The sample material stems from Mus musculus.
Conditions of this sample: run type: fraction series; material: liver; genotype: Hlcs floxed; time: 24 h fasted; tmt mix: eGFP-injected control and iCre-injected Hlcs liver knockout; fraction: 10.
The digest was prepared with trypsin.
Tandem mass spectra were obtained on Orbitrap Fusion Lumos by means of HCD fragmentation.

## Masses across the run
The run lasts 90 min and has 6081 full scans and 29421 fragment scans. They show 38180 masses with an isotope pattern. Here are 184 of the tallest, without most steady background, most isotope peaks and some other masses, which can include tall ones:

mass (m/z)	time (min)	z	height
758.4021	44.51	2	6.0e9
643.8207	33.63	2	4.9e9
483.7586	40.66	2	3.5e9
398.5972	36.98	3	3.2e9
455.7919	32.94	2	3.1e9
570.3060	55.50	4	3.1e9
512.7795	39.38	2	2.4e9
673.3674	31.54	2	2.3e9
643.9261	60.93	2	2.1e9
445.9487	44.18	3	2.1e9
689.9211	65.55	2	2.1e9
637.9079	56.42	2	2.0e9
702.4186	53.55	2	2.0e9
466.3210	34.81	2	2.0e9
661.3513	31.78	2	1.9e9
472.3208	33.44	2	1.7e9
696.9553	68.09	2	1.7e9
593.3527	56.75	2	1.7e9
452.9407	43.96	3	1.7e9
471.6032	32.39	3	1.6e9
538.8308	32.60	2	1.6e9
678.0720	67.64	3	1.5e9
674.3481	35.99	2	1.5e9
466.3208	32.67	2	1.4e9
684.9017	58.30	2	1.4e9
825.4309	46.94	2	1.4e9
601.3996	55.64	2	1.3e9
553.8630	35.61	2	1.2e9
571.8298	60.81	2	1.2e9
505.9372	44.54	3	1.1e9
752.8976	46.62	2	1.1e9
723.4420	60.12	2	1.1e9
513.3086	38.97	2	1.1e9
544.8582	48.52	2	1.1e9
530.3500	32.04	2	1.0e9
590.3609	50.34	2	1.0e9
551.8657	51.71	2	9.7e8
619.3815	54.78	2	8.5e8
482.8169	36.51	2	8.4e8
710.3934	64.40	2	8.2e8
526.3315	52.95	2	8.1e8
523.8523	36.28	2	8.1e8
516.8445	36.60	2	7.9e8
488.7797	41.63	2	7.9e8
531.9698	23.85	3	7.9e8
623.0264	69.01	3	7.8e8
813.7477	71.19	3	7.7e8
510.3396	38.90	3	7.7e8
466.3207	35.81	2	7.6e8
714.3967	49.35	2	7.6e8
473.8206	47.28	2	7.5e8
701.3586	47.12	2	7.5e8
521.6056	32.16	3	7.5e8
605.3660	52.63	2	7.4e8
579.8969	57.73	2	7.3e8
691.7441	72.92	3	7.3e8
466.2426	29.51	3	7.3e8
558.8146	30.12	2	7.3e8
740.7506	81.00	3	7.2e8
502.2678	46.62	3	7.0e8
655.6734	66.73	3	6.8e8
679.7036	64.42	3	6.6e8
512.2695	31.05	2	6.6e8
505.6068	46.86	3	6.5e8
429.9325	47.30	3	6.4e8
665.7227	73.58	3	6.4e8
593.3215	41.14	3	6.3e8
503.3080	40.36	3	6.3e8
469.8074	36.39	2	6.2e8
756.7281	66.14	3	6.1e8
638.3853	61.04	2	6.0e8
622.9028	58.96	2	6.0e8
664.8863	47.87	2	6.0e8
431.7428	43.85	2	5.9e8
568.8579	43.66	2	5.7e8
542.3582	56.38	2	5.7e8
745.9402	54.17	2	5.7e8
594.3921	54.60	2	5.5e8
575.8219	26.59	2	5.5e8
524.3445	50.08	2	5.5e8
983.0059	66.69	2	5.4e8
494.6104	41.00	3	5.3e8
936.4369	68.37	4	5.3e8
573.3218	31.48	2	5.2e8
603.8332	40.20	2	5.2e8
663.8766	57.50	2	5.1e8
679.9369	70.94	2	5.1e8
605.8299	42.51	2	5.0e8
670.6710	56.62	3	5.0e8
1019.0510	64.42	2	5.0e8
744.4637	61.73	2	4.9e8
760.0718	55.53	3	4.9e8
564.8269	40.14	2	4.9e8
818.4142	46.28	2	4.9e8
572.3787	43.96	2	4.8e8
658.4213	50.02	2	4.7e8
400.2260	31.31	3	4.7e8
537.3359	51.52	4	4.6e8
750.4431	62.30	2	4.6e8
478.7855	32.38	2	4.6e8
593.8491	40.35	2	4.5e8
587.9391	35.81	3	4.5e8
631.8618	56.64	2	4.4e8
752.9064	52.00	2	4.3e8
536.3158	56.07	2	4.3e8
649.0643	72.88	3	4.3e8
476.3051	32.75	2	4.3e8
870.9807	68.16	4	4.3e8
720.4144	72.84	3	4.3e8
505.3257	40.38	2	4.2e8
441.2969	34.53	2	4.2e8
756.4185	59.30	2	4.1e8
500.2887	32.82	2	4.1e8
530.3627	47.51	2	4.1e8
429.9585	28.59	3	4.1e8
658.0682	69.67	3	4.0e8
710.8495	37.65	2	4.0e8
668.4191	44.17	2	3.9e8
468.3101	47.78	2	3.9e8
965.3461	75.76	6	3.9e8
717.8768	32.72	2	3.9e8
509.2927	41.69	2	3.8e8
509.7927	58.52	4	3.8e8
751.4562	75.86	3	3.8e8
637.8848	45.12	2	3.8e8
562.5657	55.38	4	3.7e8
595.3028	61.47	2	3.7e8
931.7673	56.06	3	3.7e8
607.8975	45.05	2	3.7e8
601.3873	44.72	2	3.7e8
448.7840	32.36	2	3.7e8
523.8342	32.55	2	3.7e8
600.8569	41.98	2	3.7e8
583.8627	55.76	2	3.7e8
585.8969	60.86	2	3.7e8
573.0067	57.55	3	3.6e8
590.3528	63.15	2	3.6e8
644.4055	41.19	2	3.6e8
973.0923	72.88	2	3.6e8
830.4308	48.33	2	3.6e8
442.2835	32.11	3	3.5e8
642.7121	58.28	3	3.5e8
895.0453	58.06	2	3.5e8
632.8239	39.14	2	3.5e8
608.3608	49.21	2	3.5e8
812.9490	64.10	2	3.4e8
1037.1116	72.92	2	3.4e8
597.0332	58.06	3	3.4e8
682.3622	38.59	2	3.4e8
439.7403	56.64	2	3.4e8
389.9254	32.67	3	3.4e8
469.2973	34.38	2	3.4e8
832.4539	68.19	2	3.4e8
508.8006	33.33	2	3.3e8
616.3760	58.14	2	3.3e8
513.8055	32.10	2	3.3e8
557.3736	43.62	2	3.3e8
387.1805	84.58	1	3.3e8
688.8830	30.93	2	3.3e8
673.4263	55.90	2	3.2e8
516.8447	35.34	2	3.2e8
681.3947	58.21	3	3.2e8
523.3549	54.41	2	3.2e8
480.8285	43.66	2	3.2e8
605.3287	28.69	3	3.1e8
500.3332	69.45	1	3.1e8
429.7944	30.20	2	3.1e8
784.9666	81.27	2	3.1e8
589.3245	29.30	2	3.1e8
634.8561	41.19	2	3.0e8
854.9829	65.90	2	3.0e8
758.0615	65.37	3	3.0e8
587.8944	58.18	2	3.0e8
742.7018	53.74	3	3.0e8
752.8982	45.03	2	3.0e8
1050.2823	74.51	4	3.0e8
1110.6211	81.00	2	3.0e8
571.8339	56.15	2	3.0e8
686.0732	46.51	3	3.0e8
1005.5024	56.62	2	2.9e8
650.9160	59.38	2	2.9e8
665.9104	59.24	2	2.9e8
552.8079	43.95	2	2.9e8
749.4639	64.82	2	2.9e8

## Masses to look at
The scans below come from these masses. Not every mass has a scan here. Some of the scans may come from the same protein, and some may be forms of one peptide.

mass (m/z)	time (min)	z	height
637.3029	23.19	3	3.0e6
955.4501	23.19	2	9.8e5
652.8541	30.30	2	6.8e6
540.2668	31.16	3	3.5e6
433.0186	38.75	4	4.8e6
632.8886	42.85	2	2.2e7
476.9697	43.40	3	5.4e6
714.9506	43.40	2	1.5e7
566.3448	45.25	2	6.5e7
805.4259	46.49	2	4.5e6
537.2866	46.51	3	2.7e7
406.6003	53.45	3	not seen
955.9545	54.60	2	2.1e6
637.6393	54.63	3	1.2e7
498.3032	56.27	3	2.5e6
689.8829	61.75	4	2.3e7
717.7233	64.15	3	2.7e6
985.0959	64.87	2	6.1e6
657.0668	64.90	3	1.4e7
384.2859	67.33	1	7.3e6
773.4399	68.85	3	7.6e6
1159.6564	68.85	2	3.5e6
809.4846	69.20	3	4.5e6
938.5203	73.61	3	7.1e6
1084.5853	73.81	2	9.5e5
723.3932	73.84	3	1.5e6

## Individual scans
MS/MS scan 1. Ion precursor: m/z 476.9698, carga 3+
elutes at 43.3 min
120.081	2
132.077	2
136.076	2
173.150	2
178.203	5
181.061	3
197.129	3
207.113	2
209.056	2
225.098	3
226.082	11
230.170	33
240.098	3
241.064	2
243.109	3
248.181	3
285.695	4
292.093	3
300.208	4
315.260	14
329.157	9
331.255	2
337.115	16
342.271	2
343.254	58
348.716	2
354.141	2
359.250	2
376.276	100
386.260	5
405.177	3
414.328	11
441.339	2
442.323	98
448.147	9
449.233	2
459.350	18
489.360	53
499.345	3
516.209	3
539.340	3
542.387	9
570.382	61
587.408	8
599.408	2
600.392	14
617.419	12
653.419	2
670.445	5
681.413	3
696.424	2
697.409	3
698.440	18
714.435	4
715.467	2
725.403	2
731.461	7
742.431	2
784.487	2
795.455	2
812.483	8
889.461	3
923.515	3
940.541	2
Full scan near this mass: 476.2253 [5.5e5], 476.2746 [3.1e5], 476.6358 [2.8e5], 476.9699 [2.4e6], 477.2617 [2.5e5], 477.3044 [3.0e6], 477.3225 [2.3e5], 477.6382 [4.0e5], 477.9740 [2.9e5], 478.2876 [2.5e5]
Assigned peaks: 230.170 (cleaved tag), 243.109 (int QN), 315.260 (a1), 343.254 (b1), 359.250 (y1-NH3), 376.276 (y1), 414.328 (a2), 442.323 (b2), 489.360 (y2), 542.387 (a3), 570.382 (b3), 599.408 (y3-H2O), 600.392 (y3-NH3), 617.419 (y3), 670.445 (a4), 681.413 (b4-NH3), 698.440 (b4), 714.435 (y4-NH3), 731.461 (y4), 784.487 (a5), 795.455 (b5-NH3), 812.483 (b5), 923.515 (b6-NH3), 940.541 (b6)
Best candidate: [TMT6plex]-LVQQNQLK[TMT6plex] (99%)
Source protein: Molybdenum cofactor biosynthesis protein 1 (Mocs1, Q5RKZ7)

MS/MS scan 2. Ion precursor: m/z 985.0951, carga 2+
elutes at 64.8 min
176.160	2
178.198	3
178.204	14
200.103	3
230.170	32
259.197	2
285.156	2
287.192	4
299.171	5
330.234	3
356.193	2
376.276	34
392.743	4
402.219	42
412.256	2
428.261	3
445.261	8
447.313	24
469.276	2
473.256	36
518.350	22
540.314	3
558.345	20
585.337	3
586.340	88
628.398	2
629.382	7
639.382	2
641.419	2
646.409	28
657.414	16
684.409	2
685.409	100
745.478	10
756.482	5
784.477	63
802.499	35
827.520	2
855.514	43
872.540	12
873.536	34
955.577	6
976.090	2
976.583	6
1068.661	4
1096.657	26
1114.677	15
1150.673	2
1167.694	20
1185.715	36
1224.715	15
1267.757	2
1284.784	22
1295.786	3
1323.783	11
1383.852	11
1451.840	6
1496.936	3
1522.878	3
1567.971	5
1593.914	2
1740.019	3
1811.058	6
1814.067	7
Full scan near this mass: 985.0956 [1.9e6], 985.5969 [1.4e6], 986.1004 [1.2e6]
Assigned peaks: 200.103 (int AQ), 230.170 (cleaved tag), 259.197 (a1), 285.156 (int GVQ), 287.192 (b1), 299.171 (int VAQ), 356.193 (int AGVQ), 376.276 (y1), 402.219 (b2), 412.256 (int VAQL), 445.261 (a3), 447.313 (y2), 473.256 (b3), 518.350 (y3), 558.345 (a4), 586.340 (b4), 628.398 (y4-H2O), 629.382 (y4-NH3), 646.409 (y4), 657.414 (a5), 685.409 (b5), 745.478 (y5), 756.482 (a6), 784.477 (b6), 802.499 (y6), 827.520 (a7), 855.514 (b7), 873.536 (y7), 976.090 (prec-H2O^2), 976.583 (prec-NH3^2), 1068.661 (a9), 1096.657 (b9), 1114.677 (y9), 1150.673 (b10-NH3), 1167.694 (b10), 1185.715 (y10), 1224.715 (b11), 1267.757 (y11-NH3), 1284.784 (y11), 1295.786 (a12), 1323.783 (b12), 1383.852 (y12), 1451.840 (b13), 1496.936 (y13), 1522.878 (b14), 1567.971 (y14), 1593.914 (b15)
Best candidate: [TMT6plex]-GDALVVAQLAGVQAAK[TMT6plex] (99%)
Source protein: Molybdenum cofactor biosynthesis protein 1 (Mocs1, Q5RKZ7)

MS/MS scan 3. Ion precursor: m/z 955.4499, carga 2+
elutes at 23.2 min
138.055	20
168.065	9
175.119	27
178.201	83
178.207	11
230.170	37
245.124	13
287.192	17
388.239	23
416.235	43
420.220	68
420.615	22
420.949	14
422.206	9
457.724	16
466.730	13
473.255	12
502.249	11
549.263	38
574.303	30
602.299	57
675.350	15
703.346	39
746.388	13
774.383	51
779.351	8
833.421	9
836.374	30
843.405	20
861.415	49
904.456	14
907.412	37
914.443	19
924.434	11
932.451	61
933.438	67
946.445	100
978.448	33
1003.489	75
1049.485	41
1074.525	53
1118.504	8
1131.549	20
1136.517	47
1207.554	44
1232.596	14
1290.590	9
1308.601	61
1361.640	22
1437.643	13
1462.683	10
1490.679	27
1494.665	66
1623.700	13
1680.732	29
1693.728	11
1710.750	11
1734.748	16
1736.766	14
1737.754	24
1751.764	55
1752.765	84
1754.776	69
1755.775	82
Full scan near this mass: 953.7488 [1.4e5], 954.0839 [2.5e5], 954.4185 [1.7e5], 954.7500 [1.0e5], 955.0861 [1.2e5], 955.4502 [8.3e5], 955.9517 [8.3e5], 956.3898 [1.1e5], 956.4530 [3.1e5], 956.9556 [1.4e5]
Assigned peaks: 175.119 (y1), 230.170 (cleaved tag), 245.124 (y2-NH3), 287.192 (b1), 388.239 (a2), 416.235 (b2), 420.220 (y4), 473.255 (b3), 549.263 (y5), 574.303 (a4), 602.299 (b4), 675.350 (a5), 703.346 (b5), 746.388 (a6), 774.383 (b6), 779.351 (y7), 833.421 (a7), 836.374 (y8), 843.405 (b7-H2O), 861.415 (b7), 904.456 (a8), 907.412 (y9), 914.443 (b8-H2O), 932.451 (b8), 946.445 (prec-H2O^2), 978.448 (y10), 1003.489 (b9), 1049.485 (y11), 1074.525 (b10), 1118.504 (y12-H2O), 1131.549 (b11), 1136.517 (y12), 1207.554 (y13), 1232.596 (b12), 1290.590 (y14-H2O), 1308.601 (y14), 1361.640 (b13), 1437.643 (y15), 1462.683 (a14), 1490.679 (b14), 1494.665 (y16), 1623.700 (y17)
Best candidate: [TMT6plex]-GEGETASAAAGTEEGTSR (99%)
Source protein: Prolyl 3-hydroxylase OGFOD1 (Ogfod1, Q3U0K8)

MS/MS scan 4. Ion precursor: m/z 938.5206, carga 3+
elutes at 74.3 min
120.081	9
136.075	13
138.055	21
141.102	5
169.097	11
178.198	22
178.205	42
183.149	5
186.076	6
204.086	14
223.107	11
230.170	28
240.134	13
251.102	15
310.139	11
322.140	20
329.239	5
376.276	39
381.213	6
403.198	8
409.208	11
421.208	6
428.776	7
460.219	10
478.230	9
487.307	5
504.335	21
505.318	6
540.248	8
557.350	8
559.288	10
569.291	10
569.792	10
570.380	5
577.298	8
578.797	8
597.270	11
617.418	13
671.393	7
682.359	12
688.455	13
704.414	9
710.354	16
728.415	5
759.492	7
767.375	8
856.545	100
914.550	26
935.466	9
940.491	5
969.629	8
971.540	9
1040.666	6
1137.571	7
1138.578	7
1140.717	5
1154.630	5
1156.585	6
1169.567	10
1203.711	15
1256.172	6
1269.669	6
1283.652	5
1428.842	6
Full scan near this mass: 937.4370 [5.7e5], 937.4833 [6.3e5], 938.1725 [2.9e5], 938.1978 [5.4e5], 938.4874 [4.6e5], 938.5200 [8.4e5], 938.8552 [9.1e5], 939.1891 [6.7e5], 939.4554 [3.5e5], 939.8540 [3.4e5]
Assigned peaks: 136.075 (immonium Y), 141.102 (int PA-CO), 169.097 (int PA), 223.107 (a2), 230.170 (cleaved tag), 240.134 (int PAA), 251.102 (b2), 310.139 (int PPD), 322.140 (b3), 376.276 (y1), 403.198 (b4-H2O), 409.208 (int VPPD), 421.208 (b4), 428.776 (y6^2), 487.307 (y2-NH3), 504.335 (y2), 540.248 (int PPDVM), 559.288 (b6-H2O), 577.298 (b6), 597.270 (int PPDVMG), 617.418 (y3), 688.455 (y4), 759.492 (y5), 856.545 (y6), 969.629 (y7), 1040.666 (y8), 1428.842 (y12)
Best candidate: SYAVVGVPPDVMGIGPAYAIPAALQK[TMT6plex] (95%)
Source protein: 3-ketoacyl-CoA thiolase B, peroxisomal (Acaa1b, Q8VCH0) (or a close relative)

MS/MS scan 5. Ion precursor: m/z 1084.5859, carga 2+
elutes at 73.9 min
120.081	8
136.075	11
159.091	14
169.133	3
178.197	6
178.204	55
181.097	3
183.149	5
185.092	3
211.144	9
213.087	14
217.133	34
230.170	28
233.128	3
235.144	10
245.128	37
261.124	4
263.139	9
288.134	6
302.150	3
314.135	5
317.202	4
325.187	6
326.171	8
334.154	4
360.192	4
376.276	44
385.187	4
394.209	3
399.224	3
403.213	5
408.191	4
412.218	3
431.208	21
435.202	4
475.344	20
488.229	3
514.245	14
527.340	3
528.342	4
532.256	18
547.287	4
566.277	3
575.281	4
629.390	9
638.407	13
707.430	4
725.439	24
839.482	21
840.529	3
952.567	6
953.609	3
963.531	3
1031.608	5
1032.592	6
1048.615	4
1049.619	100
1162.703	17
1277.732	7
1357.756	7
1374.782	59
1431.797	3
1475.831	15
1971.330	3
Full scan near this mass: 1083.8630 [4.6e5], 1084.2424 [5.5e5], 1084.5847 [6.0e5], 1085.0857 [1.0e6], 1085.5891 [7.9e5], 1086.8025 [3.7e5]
Assigned peaks: 120.081 (immonium F), 136.075 (immonium Y), 159.091 (immonium W), 183.149 (int IP-CO), 185.092 (int PD-CO), 211.144 (int IP), 213.087 (int PD), 230.170 (cleaved tag), 233.128 (int YP-CO), 235.144 (a2), 245.128 (b2-H2O), 261.124 (int YP), 263.139 (b2), 288.134 (int WT), 314.135 (int TPD), 325.187 (int PLN), 326.171 (int PDI), 334.154 (int FW), 360.192 (b3), 376.276 (y1), 385.187 (int WTP), 408.191 (int YPF), 412.218 (int PLNS), 431.208 (int PFW), 435.202 (int FWT), 475.344 (y2), 532.256 (int PFWT), 575.281 (int PLNSY), 638.407 (y3), 707.430 (y4-H2O), 725.439 (y4), 839.482 (y5), 952.567 (y6), 1031.608 (y7-H2O), 1032.592 (y7-NH3), 1049.619 (y7), 1162.703 (y8), 1277.732 (y9), 1357.756 (y10-NH3), 1374.782 (y10), 1475.831 (y11)
Best candidate: VYPFWTPDIPLNSYVK[TMT6plex] (99%)
Source protein: Tetratricopeptide repeat protein 38 (Ttc38, A3KMP2)

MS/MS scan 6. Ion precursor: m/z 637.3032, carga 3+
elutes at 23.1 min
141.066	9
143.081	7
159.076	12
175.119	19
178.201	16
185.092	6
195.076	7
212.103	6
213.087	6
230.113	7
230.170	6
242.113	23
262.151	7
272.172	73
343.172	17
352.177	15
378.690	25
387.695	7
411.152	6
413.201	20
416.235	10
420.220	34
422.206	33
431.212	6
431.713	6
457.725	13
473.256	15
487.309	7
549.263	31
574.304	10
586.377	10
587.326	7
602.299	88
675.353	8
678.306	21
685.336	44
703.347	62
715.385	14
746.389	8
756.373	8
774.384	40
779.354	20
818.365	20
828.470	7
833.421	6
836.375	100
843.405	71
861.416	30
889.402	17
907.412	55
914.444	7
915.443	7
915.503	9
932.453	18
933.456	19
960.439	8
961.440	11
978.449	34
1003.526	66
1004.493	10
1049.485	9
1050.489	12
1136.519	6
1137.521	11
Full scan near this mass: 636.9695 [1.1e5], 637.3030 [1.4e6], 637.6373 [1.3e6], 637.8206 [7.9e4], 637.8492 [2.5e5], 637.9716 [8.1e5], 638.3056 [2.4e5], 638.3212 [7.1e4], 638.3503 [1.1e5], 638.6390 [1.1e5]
The same neutral mass as scan 3, at another charge and at about the same time. Recurring here: scan 3's y4, y5, y7, y8, y9, y10, y11 and y12.
Assigned peaks: 141.066 (int AS-H2O), 143.081 (int AA), 159.076 (int AS), 175.119 (y1), 212.103 (int ASA-H2O), 230.113 (int ASA), 230.170 (cleaved tag), 262.151 (y2), 416.235 (b2), 420.220 (y4), 473.256 (b3), 549.263 (y5), 574.304 (a4), 602.299 (b4), 675.353 (a5), 678.306 (y6), 685.336 (b5-H2O), 703.347 (b5), 746.389 (a6), 756.373 (b6-H2O), 774.384 (b6), 779.354 (y7), 818.365 (y8-H2O), 833.421 (a7), 836.375 (y8), 843.405 (b7-H2O), 861.416 (b7), 889.402 (y9-H2O), 907.412 (y9), 914.444 (b8-H2O), 915.443 (b8-H2O M+1), 932.453 (b8), 933.456 (b8 M+1), 960.439 (y10-H2O), 978.449 (y10), 1049.485 (y11), 1050.489 (y11 M+1), 1136.519 (y12)
Best candidate: [TMT6plex]-GEGETASAAAGTEEGTSR (99%)
Source protein: Prolyl 3-hydroxylase OGFOD1 (Ogfod1, Q3U0K8)

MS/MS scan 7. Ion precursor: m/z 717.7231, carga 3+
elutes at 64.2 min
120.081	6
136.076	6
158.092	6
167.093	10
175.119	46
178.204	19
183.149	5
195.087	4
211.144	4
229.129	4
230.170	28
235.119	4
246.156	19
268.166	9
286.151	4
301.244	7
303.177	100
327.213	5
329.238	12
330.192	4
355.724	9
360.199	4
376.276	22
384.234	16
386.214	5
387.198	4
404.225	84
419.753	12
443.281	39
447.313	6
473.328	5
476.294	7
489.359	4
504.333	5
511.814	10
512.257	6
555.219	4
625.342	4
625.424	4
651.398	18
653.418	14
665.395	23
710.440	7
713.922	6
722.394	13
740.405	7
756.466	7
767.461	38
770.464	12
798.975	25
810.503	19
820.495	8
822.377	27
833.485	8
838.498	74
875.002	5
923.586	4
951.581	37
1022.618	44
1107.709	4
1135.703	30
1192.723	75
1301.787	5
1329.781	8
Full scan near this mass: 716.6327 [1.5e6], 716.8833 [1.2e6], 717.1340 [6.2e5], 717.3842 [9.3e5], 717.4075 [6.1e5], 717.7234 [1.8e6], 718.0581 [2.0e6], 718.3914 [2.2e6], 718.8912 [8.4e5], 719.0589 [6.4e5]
Assigned peaks: 158.092 (y1-NH3), 167.093 (int GH-CO), 175.119 (y1), 183.149 (int PL-CO), 195.087 (int GH), 211.144 (int PL), 229.129 (y2-NH3), 230.170 (cleaved tag), 235.119 (int HP), 246.156 (y2), 268.166 (int PLG), 286.151 (y3-NH3), 301.244 (a1), 303.177 (y3), 329.238 (b1), 386.214 (y4-H2O), 387.198 (y4-NH3), 404.225 (y4), 443.281 (b2), 555.219 (y5), 625.424 (a4), 653.418 (b4), 665.395 (b12^2), 710.440 (b5), 713.922 (b13^2), 767.461 (b6), 770.464 (b14^2), 798.975 (b15^2), 810.503 (a7), 820.495 (b7-H2O), 822.377 (y8), 838.498 (b7), 923.586 (a8), 951.581 (b8), 1022.618 (b9), 1107.709 (a10), 1135.703 (b10), 1192.723 (b11), 1301.787 (a12), 1329.781 (b12)
Best candidate: [TMT6plex]-VNPLGGAIALGHPLGC[Trioxidation]TGAR (90%)
Source protein: 3-ketoacyl-CoA thiolase B, peroxisomal (Acaa1b, Q8VCH0) (or a close relative)

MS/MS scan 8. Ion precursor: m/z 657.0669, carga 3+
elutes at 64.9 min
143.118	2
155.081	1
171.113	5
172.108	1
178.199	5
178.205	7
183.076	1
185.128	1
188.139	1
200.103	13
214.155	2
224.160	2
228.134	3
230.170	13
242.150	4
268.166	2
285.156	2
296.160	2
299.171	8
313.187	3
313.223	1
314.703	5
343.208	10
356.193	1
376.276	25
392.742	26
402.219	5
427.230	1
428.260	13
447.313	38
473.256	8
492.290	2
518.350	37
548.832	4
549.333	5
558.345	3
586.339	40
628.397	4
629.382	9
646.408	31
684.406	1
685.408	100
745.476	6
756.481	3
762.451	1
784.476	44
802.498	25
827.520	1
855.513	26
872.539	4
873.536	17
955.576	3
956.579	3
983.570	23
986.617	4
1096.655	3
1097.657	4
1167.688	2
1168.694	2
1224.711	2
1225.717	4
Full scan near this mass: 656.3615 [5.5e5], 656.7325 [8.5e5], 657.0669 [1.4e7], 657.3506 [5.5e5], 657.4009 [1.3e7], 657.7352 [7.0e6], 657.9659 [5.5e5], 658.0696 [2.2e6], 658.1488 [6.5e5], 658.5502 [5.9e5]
Same neutral mass as scan 2, at another charge and at about the same time. Shared peaks include scan 2's b11, y1, y2, y3, y4, y5, y6 and y7.
Assigned peaks: 143.118 (int VA-CO), 171.113 (int VA), 172.108 (int AQ-CO), 185.128 (int AL), 200.103 (int AQ), 214.155 (int QL-CO), 224.160 (y2^2), 228.134 (int VQ), 230.170 (cleaved tag), 242.150 (int QL), 285.156 (int GVQ), 299.171 (int VAQ), 313.187 (int AQL), 356.193 (int AGVQ), 376.276 (y1), 402.219 (b2), 447.313 (y2), 473.256 (b3), 518.350 (y3), 549.333 (y9-NH3^2), 558.345 (a4), 586.339 (b4), 628.397 (y4-H2O), 629.382 (y4-NH3), 646.408 (y4), 685.408 (b5), 745.476 (y5), 756.481 (a6), 784.476 (b6), 802.498 (y6), 827.520 (a7), 855.513 (b7), 873.536 (y7), 955.576 (a8), 956.579 (a8 M+1), 983.570 (b8), 986.617 (y8), 1096.655 (b9), 1097.657 (y9-NH3), 1167.688 (b10), 1168.694 (y10-NH3), 1224.711 (b11)
Best candidate: [TMT6plex]-GDALVVAQLAGVQAAK[TMT6plex] (99%)
Source protein: Molybdenum cofactor biosynthesis protein 1 (Mocs1, Q5RKZ7)

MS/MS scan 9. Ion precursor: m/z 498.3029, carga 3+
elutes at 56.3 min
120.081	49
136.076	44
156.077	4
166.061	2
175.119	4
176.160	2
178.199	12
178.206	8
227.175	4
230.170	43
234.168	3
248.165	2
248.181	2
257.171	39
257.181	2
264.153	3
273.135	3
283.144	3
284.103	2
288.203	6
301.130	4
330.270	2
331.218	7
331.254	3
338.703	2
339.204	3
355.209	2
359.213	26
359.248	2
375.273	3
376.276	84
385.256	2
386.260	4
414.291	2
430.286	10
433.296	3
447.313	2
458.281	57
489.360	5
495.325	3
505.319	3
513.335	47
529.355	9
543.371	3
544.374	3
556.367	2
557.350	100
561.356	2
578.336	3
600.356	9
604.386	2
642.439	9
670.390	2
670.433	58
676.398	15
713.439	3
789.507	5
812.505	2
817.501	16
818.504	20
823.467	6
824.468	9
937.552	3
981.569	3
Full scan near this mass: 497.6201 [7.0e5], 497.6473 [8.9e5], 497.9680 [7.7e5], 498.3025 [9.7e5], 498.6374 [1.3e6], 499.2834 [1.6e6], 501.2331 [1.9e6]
Assigned peaks: 120.081 (immonium F), 136.076 (immonium Y), 230.170 (cleaved tag), 257.171 (y2^2), 273.135 (int YH-CO), 301.130 (int YH), 331.218 (a1), 338.703 (y3^2), 359.213 (b1), 359.248 (y1-NH3), 376.276 (y1), 430.286 (a2), 458.281 (b2), 495.325 (y2-H2O), 513.335 (y2), 529.355 (a3), 557.350 (b3), 642.439 (a4), 670.433 (b4), 676.398 (y3), 789.507 (a5), 817.501 (b5), 823.467 (y4)
Best candidate: [TMT6plex]-EVVIFYHK[TMT6plex] (99%)
Source protein: Rieske domain-containing protein (Rfesd, Q8K2P6)

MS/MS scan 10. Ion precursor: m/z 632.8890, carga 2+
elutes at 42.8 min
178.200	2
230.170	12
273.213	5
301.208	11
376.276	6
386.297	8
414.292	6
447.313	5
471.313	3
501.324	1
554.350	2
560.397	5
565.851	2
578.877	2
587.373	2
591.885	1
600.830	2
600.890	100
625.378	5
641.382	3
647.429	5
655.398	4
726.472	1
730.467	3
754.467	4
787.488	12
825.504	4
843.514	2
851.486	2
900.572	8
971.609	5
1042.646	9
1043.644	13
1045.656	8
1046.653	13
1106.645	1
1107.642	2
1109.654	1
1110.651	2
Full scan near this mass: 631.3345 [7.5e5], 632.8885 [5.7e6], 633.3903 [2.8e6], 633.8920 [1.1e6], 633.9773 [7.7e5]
Assigned peaks: 230.170 (cleaved tag), 273.213 (a1), 301.208 (b1), 376.276 (y1), 386.297 (a2), 414.292 (b2), 447.313 (y2), 471.313 (b3), 554.350 (b4-CH4SO), 560.397 (y3), 600.890 (prec-CH4SO^2), 641.382 (b5-CH4SO), 647.429 (y4), 730.467 (y5-CH4SO), 754.467 (b6-CH4SO), 787.488 (y6-CH4SO), 825.504 (b7-CH4SO), 851.486 (y6), 900.572 (y7-CH4SO)
Best candidate: [TMT6plex]-AIGM[Oxidation]SLAK[TMT6plex] (99%)
Source protein: Methylglutaconyl-CoA hydratase, mitochondrial (Auh, Q9JLZ3)

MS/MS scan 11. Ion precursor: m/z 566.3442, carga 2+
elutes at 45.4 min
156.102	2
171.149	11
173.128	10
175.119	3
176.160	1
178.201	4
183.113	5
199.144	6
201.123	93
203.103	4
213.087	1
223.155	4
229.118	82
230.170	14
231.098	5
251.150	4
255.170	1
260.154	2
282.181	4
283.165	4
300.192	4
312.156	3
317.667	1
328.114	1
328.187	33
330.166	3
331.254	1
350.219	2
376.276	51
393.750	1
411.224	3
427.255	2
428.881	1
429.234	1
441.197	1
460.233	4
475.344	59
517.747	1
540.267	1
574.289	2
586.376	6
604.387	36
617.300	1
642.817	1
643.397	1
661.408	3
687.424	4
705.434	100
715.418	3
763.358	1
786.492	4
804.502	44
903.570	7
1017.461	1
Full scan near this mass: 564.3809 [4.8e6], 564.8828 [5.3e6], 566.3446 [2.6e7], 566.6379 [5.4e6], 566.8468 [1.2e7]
Assigned peaks: 171.149 (int VV-CO), 199.144 (int VV), 201.123 (a2), 203.103 (int TE-CO), 213.087 (int TE-H2O), 229.118 (b2), 230.170 (cleaved tag), 231.098 (int TE), 300.192 (a3), 312.156 (int VTE-H2O), 328.187 (b3), 330.166 (int VTE), 376.276 (y1), 393.750 (y5-H2O^2), 427.255 (b4), 429.234 (int VVTE), 475.344 (y2), 586.376 (y3-H2O), 604.387 (y3), 687.424 (y4-H2O), 705.434 (y4), 786.492 (y5-H2O), 804.502 (y5), 903.570 (y6)
Best candidate: DIVVTEVK[TMT6plex] (99%)
Source protein: Molybdenum cofactor biosynthesis protein 1 (Mocs1, Q5RKZ7)

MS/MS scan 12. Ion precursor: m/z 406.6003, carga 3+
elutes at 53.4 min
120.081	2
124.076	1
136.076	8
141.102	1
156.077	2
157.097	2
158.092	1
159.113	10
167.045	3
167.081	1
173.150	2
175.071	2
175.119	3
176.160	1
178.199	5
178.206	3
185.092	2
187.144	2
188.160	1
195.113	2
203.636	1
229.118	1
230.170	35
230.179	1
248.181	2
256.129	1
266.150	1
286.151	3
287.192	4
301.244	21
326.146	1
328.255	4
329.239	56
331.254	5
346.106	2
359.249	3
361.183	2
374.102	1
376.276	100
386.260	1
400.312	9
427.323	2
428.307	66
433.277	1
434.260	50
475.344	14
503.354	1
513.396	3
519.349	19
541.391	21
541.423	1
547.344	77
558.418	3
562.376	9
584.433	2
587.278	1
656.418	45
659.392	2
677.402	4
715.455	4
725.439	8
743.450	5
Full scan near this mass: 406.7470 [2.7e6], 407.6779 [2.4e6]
Assigned peaks: 229.118 (int LD), 230.170 (cleaved tag), 301.244 (a1), 329.239 (b1), 359.249 (y1-NH3), 376.276 (y1), 400.312 (a2), 428.307 (b2), 475.344 (y2), 513.396 (a3), 541.391 (b3), 562.376 (y3), 656.418 (b4), 659.392 (y4-H2O), 677.402 (y4), 715.455 (a5), 725.439 (b5-H2O), 743.450 (b5)
Best candidate: [TMT6plex]-VVLDSVK[TMT6plex] (99%)
Source protein: Tubulin-specific chaperone A (Tbca, P48428)

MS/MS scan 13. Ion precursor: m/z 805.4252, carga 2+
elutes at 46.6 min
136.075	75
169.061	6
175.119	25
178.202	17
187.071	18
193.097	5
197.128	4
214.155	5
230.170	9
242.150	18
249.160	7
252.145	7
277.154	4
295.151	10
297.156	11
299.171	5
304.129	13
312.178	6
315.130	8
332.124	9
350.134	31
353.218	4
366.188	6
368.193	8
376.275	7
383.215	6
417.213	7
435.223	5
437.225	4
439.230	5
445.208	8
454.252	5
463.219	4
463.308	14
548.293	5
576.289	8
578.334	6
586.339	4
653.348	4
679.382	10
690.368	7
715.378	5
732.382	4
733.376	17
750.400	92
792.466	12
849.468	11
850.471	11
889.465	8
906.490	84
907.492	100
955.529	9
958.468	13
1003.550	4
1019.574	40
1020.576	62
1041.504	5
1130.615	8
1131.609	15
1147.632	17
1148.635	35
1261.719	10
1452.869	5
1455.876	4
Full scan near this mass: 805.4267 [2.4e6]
Assigned peaks: 136.075 (immonium Y), 169.061 (b2-H2O), 175.119 (y1), 187.071 (b2), 197.128 (int VP), 214.155 (int LQ-CO), 242.150 (int LQ), 249.160 (int YL-CO), 277.154 (int YL), 295.151 (y2-NH3), 297.156 (int PAQ), 299.171 (int QIG), 312.178 (y2), 332.124 (b3-H2O), 350.134 (b3), 366.188 (y3-NH3), 368.193 (int PAQA), 383.215 (y3), 435.223 (a4), 437.225 (y4-NH3), 439.230 (int PAQAA), 445.208 (b4-H2O), 454.252 (y4), 463.219 (b4), 576.289 (int PAQAAH), 653.348 (y6), 733.376 (y7-NH3), 750.400 (y7), 849.468 (y8), 850.471 (y8 M+1), 889.465 (y9-NH3), 906.490 (y9), 1019.574 (y10), 1130.615 (y11-NH3), 1147.632 (y11)
Best candidate: EGYLQIGVPAQAAHR (99%)
Source protein: Liver carboxylesterase 1 (Ces1, Q8VCC2)

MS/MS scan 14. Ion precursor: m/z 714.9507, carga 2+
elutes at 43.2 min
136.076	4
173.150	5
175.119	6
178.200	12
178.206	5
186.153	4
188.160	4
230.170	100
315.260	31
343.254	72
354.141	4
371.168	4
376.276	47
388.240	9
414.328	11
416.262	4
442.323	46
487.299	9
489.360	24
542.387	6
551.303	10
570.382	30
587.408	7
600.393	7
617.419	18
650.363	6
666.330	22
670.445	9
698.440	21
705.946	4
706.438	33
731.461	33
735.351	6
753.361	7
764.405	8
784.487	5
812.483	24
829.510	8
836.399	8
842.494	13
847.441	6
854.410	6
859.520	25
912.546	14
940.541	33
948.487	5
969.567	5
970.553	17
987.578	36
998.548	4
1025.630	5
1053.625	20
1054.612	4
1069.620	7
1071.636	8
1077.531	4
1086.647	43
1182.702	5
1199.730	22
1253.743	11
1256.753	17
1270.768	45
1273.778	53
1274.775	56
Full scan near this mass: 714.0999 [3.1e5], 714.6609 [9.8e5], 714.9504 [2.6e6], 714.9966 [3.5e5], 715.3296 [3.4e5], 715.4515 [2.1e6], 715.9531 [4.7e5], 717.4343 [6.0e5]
The same neutral mass as scan 1, at another charge and at about the same time. Shared peaks include that scan's b3, b4, b5, b6, y1, y2, y3 and y4.
Assigned peaks: 230.170 (cleaved tag), 315.260 (a1), 343.254 (b1), 371.168 (int QQN), 376.276 (y1), 414.328 (a2), 442.323 (b2), 489.360 (y2), 542.387 (a3), 570.382 (b3), 600.393 (y3-NH3), 617.419 (y3), 670.445 (a4), 698.440 (b4), 705.946 (prec-H2O^2), 706.438 (prec-NH3^2), 731.461 (y4), 784.487 (a5), 812.483 (b5), 842.494 (y5-NH3), 859.520 (y5), 912.546 (a6), 940.541 (b6), 970.553 (y6-NH3), 987.578 (y6), 1025.630 (a7), 1053.625 (b7), 1069.620 (y7-NH3), 1086.647 (y7)
Best candidate: [TMT6plex]-LVQQNQLK[TMT6plex] (99%)
Source protein: Molybdenum cofactor biosynthesis protein 1 (Mocs1, Q5RKZ7)

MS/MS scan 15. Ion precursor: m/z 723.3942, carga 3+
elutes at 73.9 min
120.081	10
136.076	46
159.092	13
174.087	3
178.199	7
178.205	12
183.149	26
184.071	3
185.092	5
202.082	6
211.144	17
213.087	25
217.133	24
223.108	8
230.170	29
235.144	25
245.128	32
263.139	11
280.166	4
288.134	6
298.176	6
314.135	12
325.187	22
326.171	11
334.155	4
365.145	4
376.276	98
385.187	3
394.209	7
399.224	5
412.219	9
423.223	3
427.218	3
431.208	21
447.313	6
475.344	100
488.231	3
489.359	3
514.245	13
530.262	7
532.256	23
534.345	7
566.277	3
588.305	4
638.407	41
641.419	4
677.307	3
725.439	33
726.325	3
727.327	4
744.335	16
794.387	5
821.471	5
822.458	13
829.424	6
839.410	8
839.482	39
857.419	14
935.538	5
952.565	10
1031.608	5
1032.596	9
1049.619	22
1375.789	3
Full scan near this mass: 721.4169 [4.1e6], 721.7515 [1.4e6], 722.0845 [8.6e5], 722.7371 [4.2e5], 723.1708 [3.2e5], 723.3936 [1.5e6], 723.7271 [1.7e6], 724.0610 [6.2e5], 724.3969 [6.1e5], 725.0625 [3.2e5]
The same neutral mass as scan 5, in a different charge state and at about the same time. Recurring here: that scan's b2, y1, y2, y3, y4, y5, y6 and y7.
Assigned peaks: 120.081 (immonium F), 136.076 (immonium Y), 159.092 (immonium W), 174.087 (int NS-CO), 183.149 (int IP-CO), 184.071 (int NS-H2O), 185.092 (int PD-CO), 202.082 (int NS), 211.144 (int IP), 213.087 (int PD), 230.170 (cleaved tag), 235.144 (a2), 245.128 (b2-H2O), 263.139 (b2), 288.134 (int WT), 314.135 (int TPD), 325.187 (int PLN), 326.171 (int PDI), 334.155 (int FW), 365.145 (int NSY), 376.276 (y1), 385.187 (int WTP), 412.219 (int PLNS), 423.223 (int PDIP), 427.218 (int TPDI), 431.208 (int PFW), 475.344 (y2), 532.256 (int PFWT), 638.407 (y3), 725.439 (y4), 744.335 (int PFWTPD), 794.387 (b6), 821.471 (y5-H2O), 822.458 (y5-NH3), 839.482 (y5), 935.538 (y6-NH3), 952.565 (y6), 1031.608 (y7-H2O), 1032.596 (y7-NH3), 1049.619 (y7)
Best candidate: VYPFWTPDIPLNSYVK[TMT6plex] (99%)
Source protein: Tetratricopeptide repeat protein 38 (Ttc38, A3KMP2)

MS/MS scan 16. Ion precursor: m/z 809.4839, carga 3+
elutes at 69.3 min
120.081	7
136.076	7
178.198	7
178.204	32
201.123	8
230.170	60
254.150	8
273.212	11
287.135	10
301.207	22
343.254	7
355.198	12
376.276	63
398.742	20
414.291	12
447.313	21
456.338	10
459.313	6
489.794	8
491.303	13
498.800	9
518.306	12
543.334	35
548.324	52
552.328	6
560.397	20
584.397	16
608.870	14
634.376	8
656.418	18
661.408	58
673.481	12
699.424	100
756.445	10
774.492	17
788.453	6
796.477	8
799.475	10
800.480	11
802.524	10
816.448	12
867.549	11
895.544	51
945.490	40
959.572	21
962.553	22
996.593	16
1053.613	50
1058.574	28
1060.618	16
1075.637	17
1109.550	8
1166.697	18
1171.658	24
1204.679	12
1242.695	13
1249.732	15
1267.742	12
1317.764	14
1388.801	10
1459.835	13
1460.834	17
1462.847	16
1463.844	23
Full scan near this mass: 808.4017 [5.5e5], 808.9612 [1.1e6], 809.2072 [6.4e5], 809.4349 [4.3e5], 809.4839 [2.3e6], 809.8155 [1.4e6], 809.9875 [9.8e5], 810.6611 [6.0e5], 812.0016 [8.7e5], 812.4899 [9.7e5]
Assigned peaks: 201.123 (int VT), 230.170 (cleaved tag), 287.135 (int TGQ), 343.254 (b1), 355.198 (int PVTG), 376.276 (y1), 456.338 (b2), 491.303 (y2), 548.324 (y3), 584.397 (b3), 661.408 (y4), 699.424 (b4), 774.492 (y5), 796.477 (b5), 867.549 (a6), 895.544 (b6), 959.572 (y7), 996.593 (b7), 1053.613 (b8), 1060.618 (y8), 1166.697 (b9), 1249.732 (b10-H2O), 1267.742 (b10)
Best candidate: [TMT6plex]-LIQDPVTGITVTGQIIGDK[TMT6plex] (99%)
Source protein: Inter-alpha-trypsin inhibitor heavy chain H3 (Itih3, Q61704)

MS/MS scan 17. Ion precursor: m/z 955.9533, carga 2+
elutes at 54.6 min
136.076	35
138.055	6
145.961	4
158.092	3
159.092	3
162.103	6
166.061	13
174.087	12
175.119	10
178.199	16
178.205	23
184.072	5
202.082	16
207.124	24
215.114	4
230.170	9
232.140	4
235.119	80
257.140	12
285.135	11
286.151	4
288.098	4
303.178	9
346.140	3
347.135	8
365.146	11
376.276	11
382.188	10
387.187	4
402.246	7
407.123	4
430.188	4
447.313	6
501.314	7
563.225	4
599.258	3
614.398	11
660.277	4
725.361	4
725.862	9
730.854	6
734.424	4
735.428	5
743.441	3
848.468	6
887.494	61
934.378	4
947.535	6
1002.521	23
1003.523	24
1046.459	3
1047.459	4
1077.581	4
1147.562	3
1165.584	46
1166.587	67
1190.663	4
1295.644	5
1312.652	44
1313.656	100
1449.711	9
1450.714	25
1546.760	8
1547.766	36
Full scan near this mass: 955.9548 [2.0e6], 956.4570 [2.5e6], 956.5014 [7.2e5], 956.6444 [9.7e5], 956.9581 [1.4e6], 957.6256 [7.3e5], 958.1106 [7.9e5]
Assigned peaks: 136.076 (immonium Y), 158.092 (y1-NH3), 174.087 (a2), 175.119 (y1), 184.072 (b2-H2O), 202.082 (b2), 215.114 (y2-NH3), 232.140 (y2), 286.151 (y3-NH3), 303.178 (y3), 347.135 (b3-H2O), 365.146 (b3), 382.188 (int PHF), 387.187 (int GSEI), 402.246 (y4), 501.314 (y5), 563.225 (int HFYD), 599.258 (b5), 614.398 (y6), 660.277 (int PHFYD), 725.361 (y13^2), 743.441 (y7), 887.494 (y9), 1002.521 (y10), 1003.523 (y10 M+1), 1165.584 (y11), 1312.652 (y12), 1449.711 (y13), 1546.760 (y14)
Best candidate: NSYPHFYDGSEIVVAGR (99%)
Source protein: Inter-alpha-trypsin inhibitor heavy chain H3 (Itih3, Q61704)

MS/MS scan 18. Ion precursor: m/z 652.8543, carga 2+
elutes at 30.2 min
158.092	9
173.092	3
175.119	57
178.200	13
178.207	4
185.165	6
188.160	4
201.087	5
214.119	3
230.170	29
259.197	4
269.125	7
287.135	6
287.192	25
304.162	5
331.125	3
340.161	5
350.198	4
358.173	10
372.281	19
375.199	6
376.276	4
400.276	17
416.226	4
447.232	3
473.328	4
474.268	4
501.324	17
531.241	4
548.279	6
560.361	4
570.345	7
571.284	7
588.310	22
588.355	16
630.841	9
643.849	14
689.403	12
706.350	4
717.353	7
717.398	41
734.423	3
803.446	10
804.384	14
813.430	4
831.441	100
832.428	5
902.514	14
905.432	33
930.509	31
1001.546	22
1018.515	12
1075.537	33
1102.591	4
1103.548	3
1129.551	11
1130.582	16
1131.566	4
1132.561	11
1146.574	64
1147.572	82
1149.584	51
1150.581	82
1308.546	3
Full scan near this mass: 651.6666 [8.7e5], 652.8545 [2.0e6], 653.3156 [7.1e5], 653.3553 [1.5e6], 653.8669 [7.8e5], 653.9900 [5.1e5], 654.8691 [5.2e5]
Assigned peaks: 158.092 (y1-NH3), 173.092 (int AE-CO), 175.119 (y1), 201.087 (int AE), 214.119 (int NV), 230.170 (cleaved tag), 259.197 (a1), 287.135 (y2-NH3), 287.192 (b1), 304.162 (y2), 331.125 (int SEN), 358.173 (y3-NH3), 372.281 (a2), 375.199 (y3), 400.276 (b2), 473.328 (a3), 474.268 (y4), 501.324 (b3), 560.361 (a4), 570.345 (b4-H2O), 571.284 (y5-NH3), 588.310 (y5), 588.355 (b4), 643.849 (prec-H2O^2), 689.403 (a5), 717.353 (y6), 717.398 (b5), 803.446 (a6), 804.384 (y7), 813.430 (b6-H2O), 831.441 (b6), 902.514 (a7), 905.432 (y8), 930.509 (b7), 1001.546 (b8), 1018.515 (y9), 1102.591 (a9), 1130.582 (b9)
Best candidate: [TMT6plex]-GITSENVAER (99%)
Source protein: 3-ketoacyl-CoA thiolase B, peroxisomal (Acaa1b, Q8VCH0)

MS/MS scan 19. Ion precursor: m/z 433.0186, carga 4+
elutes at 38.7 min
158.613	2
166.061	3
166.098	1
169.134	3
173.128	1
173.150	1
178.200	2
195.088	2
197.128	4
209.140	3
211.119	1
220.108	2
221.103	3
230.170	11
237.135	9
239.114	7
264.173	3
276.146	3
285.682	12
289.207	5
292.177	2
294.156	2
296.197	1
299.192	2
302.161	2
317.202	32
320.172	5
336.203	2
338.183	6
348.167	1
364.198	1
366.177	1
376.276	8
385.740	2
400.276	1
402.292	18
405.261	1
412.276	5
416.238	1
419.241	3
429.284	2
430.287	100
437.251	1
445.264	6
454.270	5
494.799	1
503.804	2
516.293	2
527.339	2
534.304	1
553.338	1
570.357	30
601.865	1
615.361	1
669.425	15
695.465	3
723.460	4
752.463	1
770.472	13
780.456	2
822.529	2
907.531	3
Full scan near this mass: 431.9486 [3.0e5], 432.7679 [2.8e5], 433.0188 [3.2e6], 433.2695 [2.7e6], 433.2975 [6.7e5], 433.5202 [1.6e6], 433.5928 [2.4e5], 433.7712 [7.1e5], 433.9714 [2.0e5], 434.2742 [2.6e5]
Assigned peaks: 169.134 (int PV-CO), 195.088 (int HG), 197.128 (int PV), 209.140 (int VH-CO), 211.119 (int HT-CO), 221.103 (int HT-H2O), 230.170 (cleaved tag), 237.135 (int VH), 239.114 (int HT), 285.682 (y3^2), 289.207 (a1), 294.156 (int VHG), 296.197 (int PVV), 317.202 (b1), 320.172 (int VHT-H2O), 336.203 (y7^3), 338.183 (int VHT), 376.276 (y1), 385.740 (y5^2), 402.292 (a2), 412.276 (b2-H2O), 430.287 (b2), 437.251 (int VVHT), 445.264 (y6-H2O^2), 454.270 (y6^2), 494.799 (y7-H2O^2), 503.804 (y7^2), 527.339 (b3), 534.304 (int PVVHT), 553.338 (y8^2), 570.357 (y3), 601.865 (y9^2), 669.425 (y4), 695.465 (a5), 723.460 (b5), 752.463 (y5-H2O), 770.472 (y5), 822.529 (b6), 907.531 (y6)
Best candidate: [TMT6plex]-SLPPVVHTVHGK[TMT6plex] (99%)
Source protein: Liver carboxylesterase 1 (Ces1, Q8VCC2)

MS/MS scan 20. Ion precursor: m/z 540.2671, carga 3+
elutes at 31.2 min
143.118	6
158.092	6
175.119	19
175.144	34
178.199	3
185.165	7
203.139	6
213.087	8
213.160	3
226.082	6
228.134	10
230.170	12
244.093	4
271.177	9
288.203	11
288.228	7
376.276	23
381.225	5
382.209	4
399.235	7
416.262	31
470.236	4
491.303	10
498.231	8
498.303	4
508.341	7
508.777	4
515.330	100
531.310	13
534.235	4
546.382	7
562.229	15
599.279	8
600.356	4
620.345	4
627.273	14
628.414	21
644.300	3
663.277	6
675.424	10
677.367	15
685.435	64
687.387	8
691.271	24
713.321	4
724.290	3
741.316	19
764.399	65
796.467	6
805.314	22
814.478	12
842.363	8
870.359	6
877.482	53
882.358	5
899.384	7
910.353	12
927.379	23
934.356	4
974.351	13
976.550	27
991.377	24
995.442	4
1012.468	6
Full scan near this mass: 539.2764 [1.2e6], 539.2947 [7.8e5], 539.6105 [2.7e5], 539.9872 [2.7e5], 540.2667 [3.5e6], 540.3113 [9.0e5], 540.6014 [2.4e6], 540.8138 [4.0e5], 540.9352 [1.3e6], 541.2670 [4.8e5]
Assigned peaks: 158.092 (y1-NH3), 175.119 (y1), 185.165 (int IV-CO), 213.160 (int IV), 226.082 (int EN-H2O), 228.134 (int VQ), 244.093 (int EN), 271.177 (y2-NH3), 288.203 (y2), 399.235 (y3-NH3), 416.262 (y3), 498.231 (b4-CH4SO), 498.303 (y4-NH3), 515.330 (y4), 534.235 (a4), 562.229 (b4), 627.273 (b5-CH4SO), 628.414 (y5), 663.277 (a5), 685.435 (y6), 691.271 (b5), 741.316 (b6-CH4SO), 796.467 (y7-H2O), 805.314 (b6), 814.478 (y7), 870.359 (b7-CH4SO), 927.379 (b8-CH4SO), 934.356 (b7), 974.351 (b8-NH3), 991.377 (b8)
Best candidate: M[Oxidation]REEENEGIVQLR (99%)
Source protein: Cullin-5 (Cul5, Q9D5V5)

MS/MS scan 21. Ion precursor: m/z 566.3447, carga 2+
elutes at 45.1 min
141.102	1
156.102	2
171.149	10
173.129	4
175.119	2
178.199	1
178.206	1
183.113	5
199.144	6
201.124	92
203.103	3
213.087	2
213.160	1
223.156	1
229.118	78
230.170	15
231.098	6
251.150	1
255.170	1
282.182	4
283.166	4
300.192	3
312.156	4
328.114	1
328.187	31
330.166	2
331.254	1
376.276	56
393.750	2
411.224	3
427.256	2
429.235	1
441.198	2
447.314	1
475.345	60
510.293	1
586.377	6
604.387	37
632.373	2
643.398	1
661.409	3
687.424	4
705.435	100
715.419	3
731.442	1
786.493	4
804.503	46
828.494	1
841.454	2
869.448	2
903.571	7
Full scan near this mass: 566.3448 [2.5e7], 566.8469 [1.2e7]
The same precursor as scan 11 and at about the same time. Recurring here: scan 11's b3, b4, y1, y2, y3, y4, y5 and y6.
Assigned peaks: 171.149 (int VV-CO), 199.144 (int VV), 201.124 (a2), 203.103 (int TE-CO), 213.087 (int TE-H2O), 213.160 (int IV), 229.118 (b2), 230.170 (cleaved tag), 231.098 (int TE), 300.192 (a3), 312.156 (int VTE-H2O), 328.187 (b3), 330.166 (int VTE), 376.276 (y1), 393.750 (y5-H2O^2), 427.256 (b4), 429.235 (int VVTE), 475.345 (y2), 510.293 (b5-H2O), 586.377 (y3-H2O), 604.387 (y3), 687.424 (y4-H2O), 705.435 (y4), 786.493 (y5-H2O), 804.503 (y5), 903.571 (y6)
Best candidate: DIVVTEVK[TMT6plex] (99%)
Source protein: Molybdenum cofactor biosynthesis protein 1 (Mocs1, Q5RKZ7)

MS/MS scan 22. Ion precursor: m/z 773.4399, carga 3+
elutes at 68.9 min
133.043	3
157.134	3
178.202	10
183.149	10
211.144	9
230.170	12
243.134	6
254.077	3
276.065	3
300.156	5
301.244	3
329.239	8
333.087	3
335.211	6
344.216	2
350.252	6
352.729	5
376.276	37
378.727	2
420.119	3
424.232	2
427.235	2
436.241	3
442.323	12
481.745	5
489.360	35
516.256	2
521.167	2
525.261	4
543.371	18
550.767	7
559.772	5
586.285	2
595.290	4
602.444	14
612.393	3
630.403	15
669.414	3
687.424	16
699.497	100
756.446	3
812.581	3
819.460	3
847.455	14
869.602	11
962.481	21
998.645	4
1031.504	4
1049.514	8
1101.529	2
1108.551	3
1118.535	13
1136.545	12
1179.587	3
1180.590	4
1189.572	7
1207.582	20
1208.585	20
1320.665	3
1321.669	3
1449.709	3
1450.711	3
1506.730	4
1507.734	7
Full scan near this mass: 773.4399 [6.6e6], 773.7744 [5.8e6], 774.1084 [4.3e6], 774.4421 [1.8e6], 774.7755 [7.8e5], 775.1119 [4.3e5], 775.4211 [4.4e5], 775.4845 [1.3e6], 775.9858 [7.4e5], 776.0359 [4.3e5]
Assigned peaks: 133.043 (immonium C(cam)), 183.149 (int LP-CO), 211.144 (int LP), 230.170 (cleaved tag), 243.134 (int LE), 276.065 (int C[Carbamidomethyl]D), 300.156 (int LEG), 301.244 (a1), 329.239 (b1), 333.087 (int GC[Carbamidomethyl]D), 350.252 (y4^2), 376.276 (y1), 420.119 (int SGC[Carbamidomethyl]D), 442.323 (b2), 489.360 (y2), 543.371 (b3), 602.444 (y3), 612.393 (b4-H2O), 630.403 (b4), 669.414 (b5-H2O), 687.424 (b5), 699.497 (y4), 812.581 (y5), 819.460 (a6), 847.455 (b6), 869.602 (y6), 962.481 (b7), 998.645 (y7), 1031.504 (b8-H2O), 1049.514 (b8), 1108.551 (a9), 1118.535 (b9-H2O), 1136.545 (b9), 1179.587 (a10), 1180.590 (a10 M+1), 1189.572 (b10-H2O), 1207.582 (b10), 1208.585 (b10 M+1), 1320.665 (b11), 1321.669 (b11 M+1), 1449.709 (b12), 1450.711 (b12 M+1), 1506.730 (b13), 1507.734 (b13 M+1)
Best candidate: [TMT6plex]-VLTSGC[Carbamidomethyl]DSSALEGLPLIK[TMT6plex] (99%)
Source protein: Copper homeostasis protein cutC homolog (Cutc, Q9D8X1)

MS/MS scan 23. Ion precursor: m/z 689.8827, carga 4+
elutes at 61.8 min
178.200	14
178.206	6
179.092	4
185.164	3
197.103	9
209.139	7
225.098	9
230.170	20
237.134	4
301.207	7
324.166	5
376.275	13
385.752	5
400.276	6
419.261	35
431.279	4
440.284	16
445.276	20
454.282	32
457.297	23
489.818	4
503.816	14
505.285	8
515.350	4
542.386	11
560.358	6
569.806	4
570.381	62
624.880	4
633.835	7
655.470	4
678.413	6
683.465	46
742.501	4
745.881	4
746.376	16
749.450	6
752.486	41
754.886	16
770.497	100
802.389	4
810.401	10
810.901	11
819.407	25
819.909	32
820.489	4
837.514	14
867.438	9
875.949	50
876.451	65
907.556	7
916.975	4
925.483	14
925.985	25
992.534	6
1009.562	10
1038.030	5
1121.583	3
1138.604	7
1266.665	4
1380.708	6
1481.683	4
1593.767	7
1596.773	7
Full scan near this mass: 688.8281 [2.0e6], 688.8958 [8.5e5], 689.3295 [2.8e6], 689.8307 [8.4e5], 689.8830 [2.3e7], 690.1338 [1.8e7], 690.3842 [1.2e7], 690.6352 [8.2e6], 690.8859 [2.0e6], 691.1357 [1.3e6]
Assigned peaks: 197.103 (int SH-CO), 209.139 (int HV-CO), 225.098 (int SH), 230.170 (cleaved tag), 237.134 (int HV), 301.207 (b1), 324.166 (int SHV), 376.275 (y1), 400.276 (b2), 419.261 (y5^2), 445.276 (b7-H2O^2), 454.282 (b7^2), 457.297 (b3), 503.816 (b8^2), 505.285 (y7^2), 515.350 (y2-NH3), 542.386 (a4), 560.358 (b9^2), 569.806 (y8^2), 570.381 (b4), 624.880 (b10^2), 633.835 (y9^2), 655.470 (a5), 678.413 (y3-NH3), 683.465 (b5), 742.501 (a6), 745.881 (y11-H2O^2), 746.376 (y11-NH3^2), 749.450 (y4-NH3), 752.486 (b6-H2O), 754.886 (y11^2), 770.497 (b6), 810.401 (y12-H2O^2), 810.901 (y12-NH3^2), 819.407 (y12^2), 819.909 (y12^2 M+1), 820.489 (y5-NH3), 837.514 (y5), 867.438 (y13-NH3^2), 875.949 (y13^2), 876.451 (y13^2 M+1), 907.556 (b7), 916.975 (y14-NH3^2), 925.483 (y14^2), 925.985 (y14^2 M+1), 992.534 (y7-NH3), 1009.562 (y7), 1121.583 (y8-NH3), 1138.604 (y8), 1266.665 (y9), 1380.708 (y10)
Best candidate: [TMT6plex]-AVGLISHVLEQNQEGDAAYRK[TMT6plex] (99%)
Source protein: Methylglutaconyl-CoA hydratase, mitochondrial (Auh, Q9JLZ3)

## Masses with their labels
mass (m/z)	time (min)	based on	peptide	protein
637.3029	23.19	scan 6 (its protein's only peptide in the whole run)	[TMT6plex]-GEGETASAAAGTEEGTSR	Ogfod1 (rests on one peptide)
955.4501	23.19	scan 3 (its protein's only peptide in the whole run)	[TMT6plex]-GEGETASAAAGTEEGTSR	Ogfod1 (rests on one peptide)
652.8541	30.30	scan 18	[TMT6plex]-GITSENVAER	Acaa1b
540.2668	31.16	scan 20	M[Oxidation]REEENEGIVQLR	Cul5
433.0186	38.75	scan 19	[TMT6plex]-SLPPVVHTVHGK[TMT6plex]	Ces1
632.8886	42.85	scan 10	[TMT6plex]-AIGM[Oxidation]SLAK[TMT6plex]	Auh
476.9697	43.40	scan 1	[TMT6plex]-LVQQNQLK[TMT6plex]	Mocs1
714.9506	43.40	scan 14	[TMT6plex]-LVQQNQLK[TMT6plex]	Mocs1
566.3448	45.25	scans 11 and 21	DIVVTEVK[TMT6plex]	Mocs1
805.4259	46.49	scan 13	EGYLQIGVPAQAAHR	Ces1
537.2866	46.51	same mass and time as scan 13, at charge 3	EGYLQIGVPAQAAHR	Ces1
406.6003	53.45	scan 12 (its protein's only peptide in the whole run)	[TMT6plex]-VVLDSVK[TMT6plex]	Tbca (rests on one peptide)
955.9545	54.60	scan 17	NSYPHFYDGSEIVVAGR	Itih3
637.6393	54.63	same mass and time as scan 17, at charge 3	NSYPHFYDGSEIVVAGR	Itih3
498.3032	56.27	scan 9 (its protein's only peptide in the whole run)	[TMT6plex]-EVVIFYHK[TMT6plex]	Rfesd (rests on one peptide)
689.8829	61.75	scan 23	[TMT6plex]-AVGLISHVLEQNQEGDAAYRK[TMT6plex]	Auh
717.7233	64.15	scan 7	[TMT6plex]-VNPLGGAIALGHPLGC[Trioxidation]TGAR	Acaa1b (or a close relative)
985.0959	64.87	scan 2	[TMT6plex]-GDALVVAQLAGVQAAK[TMT6plex]	Mocs1
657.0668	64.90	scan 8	[TMT6plex]-GDALVVAQLAGVQAAK[TMT6plex]	Mocs1
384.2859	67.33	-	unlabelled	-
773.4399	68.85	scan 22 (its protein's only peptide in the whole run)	[TMT6plex]-VLTSGC[Carbamidomethyl]DSSALEGLPLIK[TMT6plex]	Cutc (rests on one peptide)
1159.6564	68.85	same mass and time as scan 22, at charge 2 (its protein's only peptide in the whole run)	[TMT6plex]-VLTSGC[Carbamidomethyl]DSSALEGLPLIK[TMT6plex]	Cutc (rests on one peptide)
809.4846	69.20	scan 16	[TMT6plex]-LIQDPVTGITVTGQIIGDK[TMT6plex]	Itih3
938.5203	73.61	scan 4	SYAVVGVPPDVMGIGPAYAIPAALQK[TMT6plex]	Acaa1b (or a close relative)
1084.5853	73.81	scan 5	VYPFWTPDIPLNSYVK[TMT6plex]	Ttc38
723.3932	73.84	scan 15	VYPFWTPDIPLNSYVK[TMT6plex]	Ttc38

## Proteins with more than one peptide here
- Scans 1, 2, 8, 11, 14 and 21: 3 peptides of Molybdenum cofactor biosynthesis protein 1 (Mocs1, Q5RKZ7). These scans cover residues 521-528, 530-545 and 614-621 of its 636 residues.
- Scans 4, 7 and 18: 3 peptides of 3-ketoacyl-CoA thiolase B, peroxisomal (Acaa1b, Q8VCH0). These scans cover residues 182-191, 306-331 and 366-385 of its 424 residues. 2 of the peptides could also come from a close relative.
- Scans 10 and 23: 2 peptides of Methylglutaconyl-CoA hydratase, mitochondrial (Auh, Q9JLZ3). These scans cover residues 202-209 and 225-245 of its 314 residues.
- Scans 13 and 19: 2 peptides of Liver carboxylesterase 1 (Ces1, Q8VCC2). These scans cover residues 21-32 and 522-536 of its 565 residues.
- Scans 16 and 17: 2 peptides of Inter-alpha-trypsin inhibitor heavy chain H3 (Itih3, Q61704). These scans cover residues 490-506 and 677-695 of its 889 residues.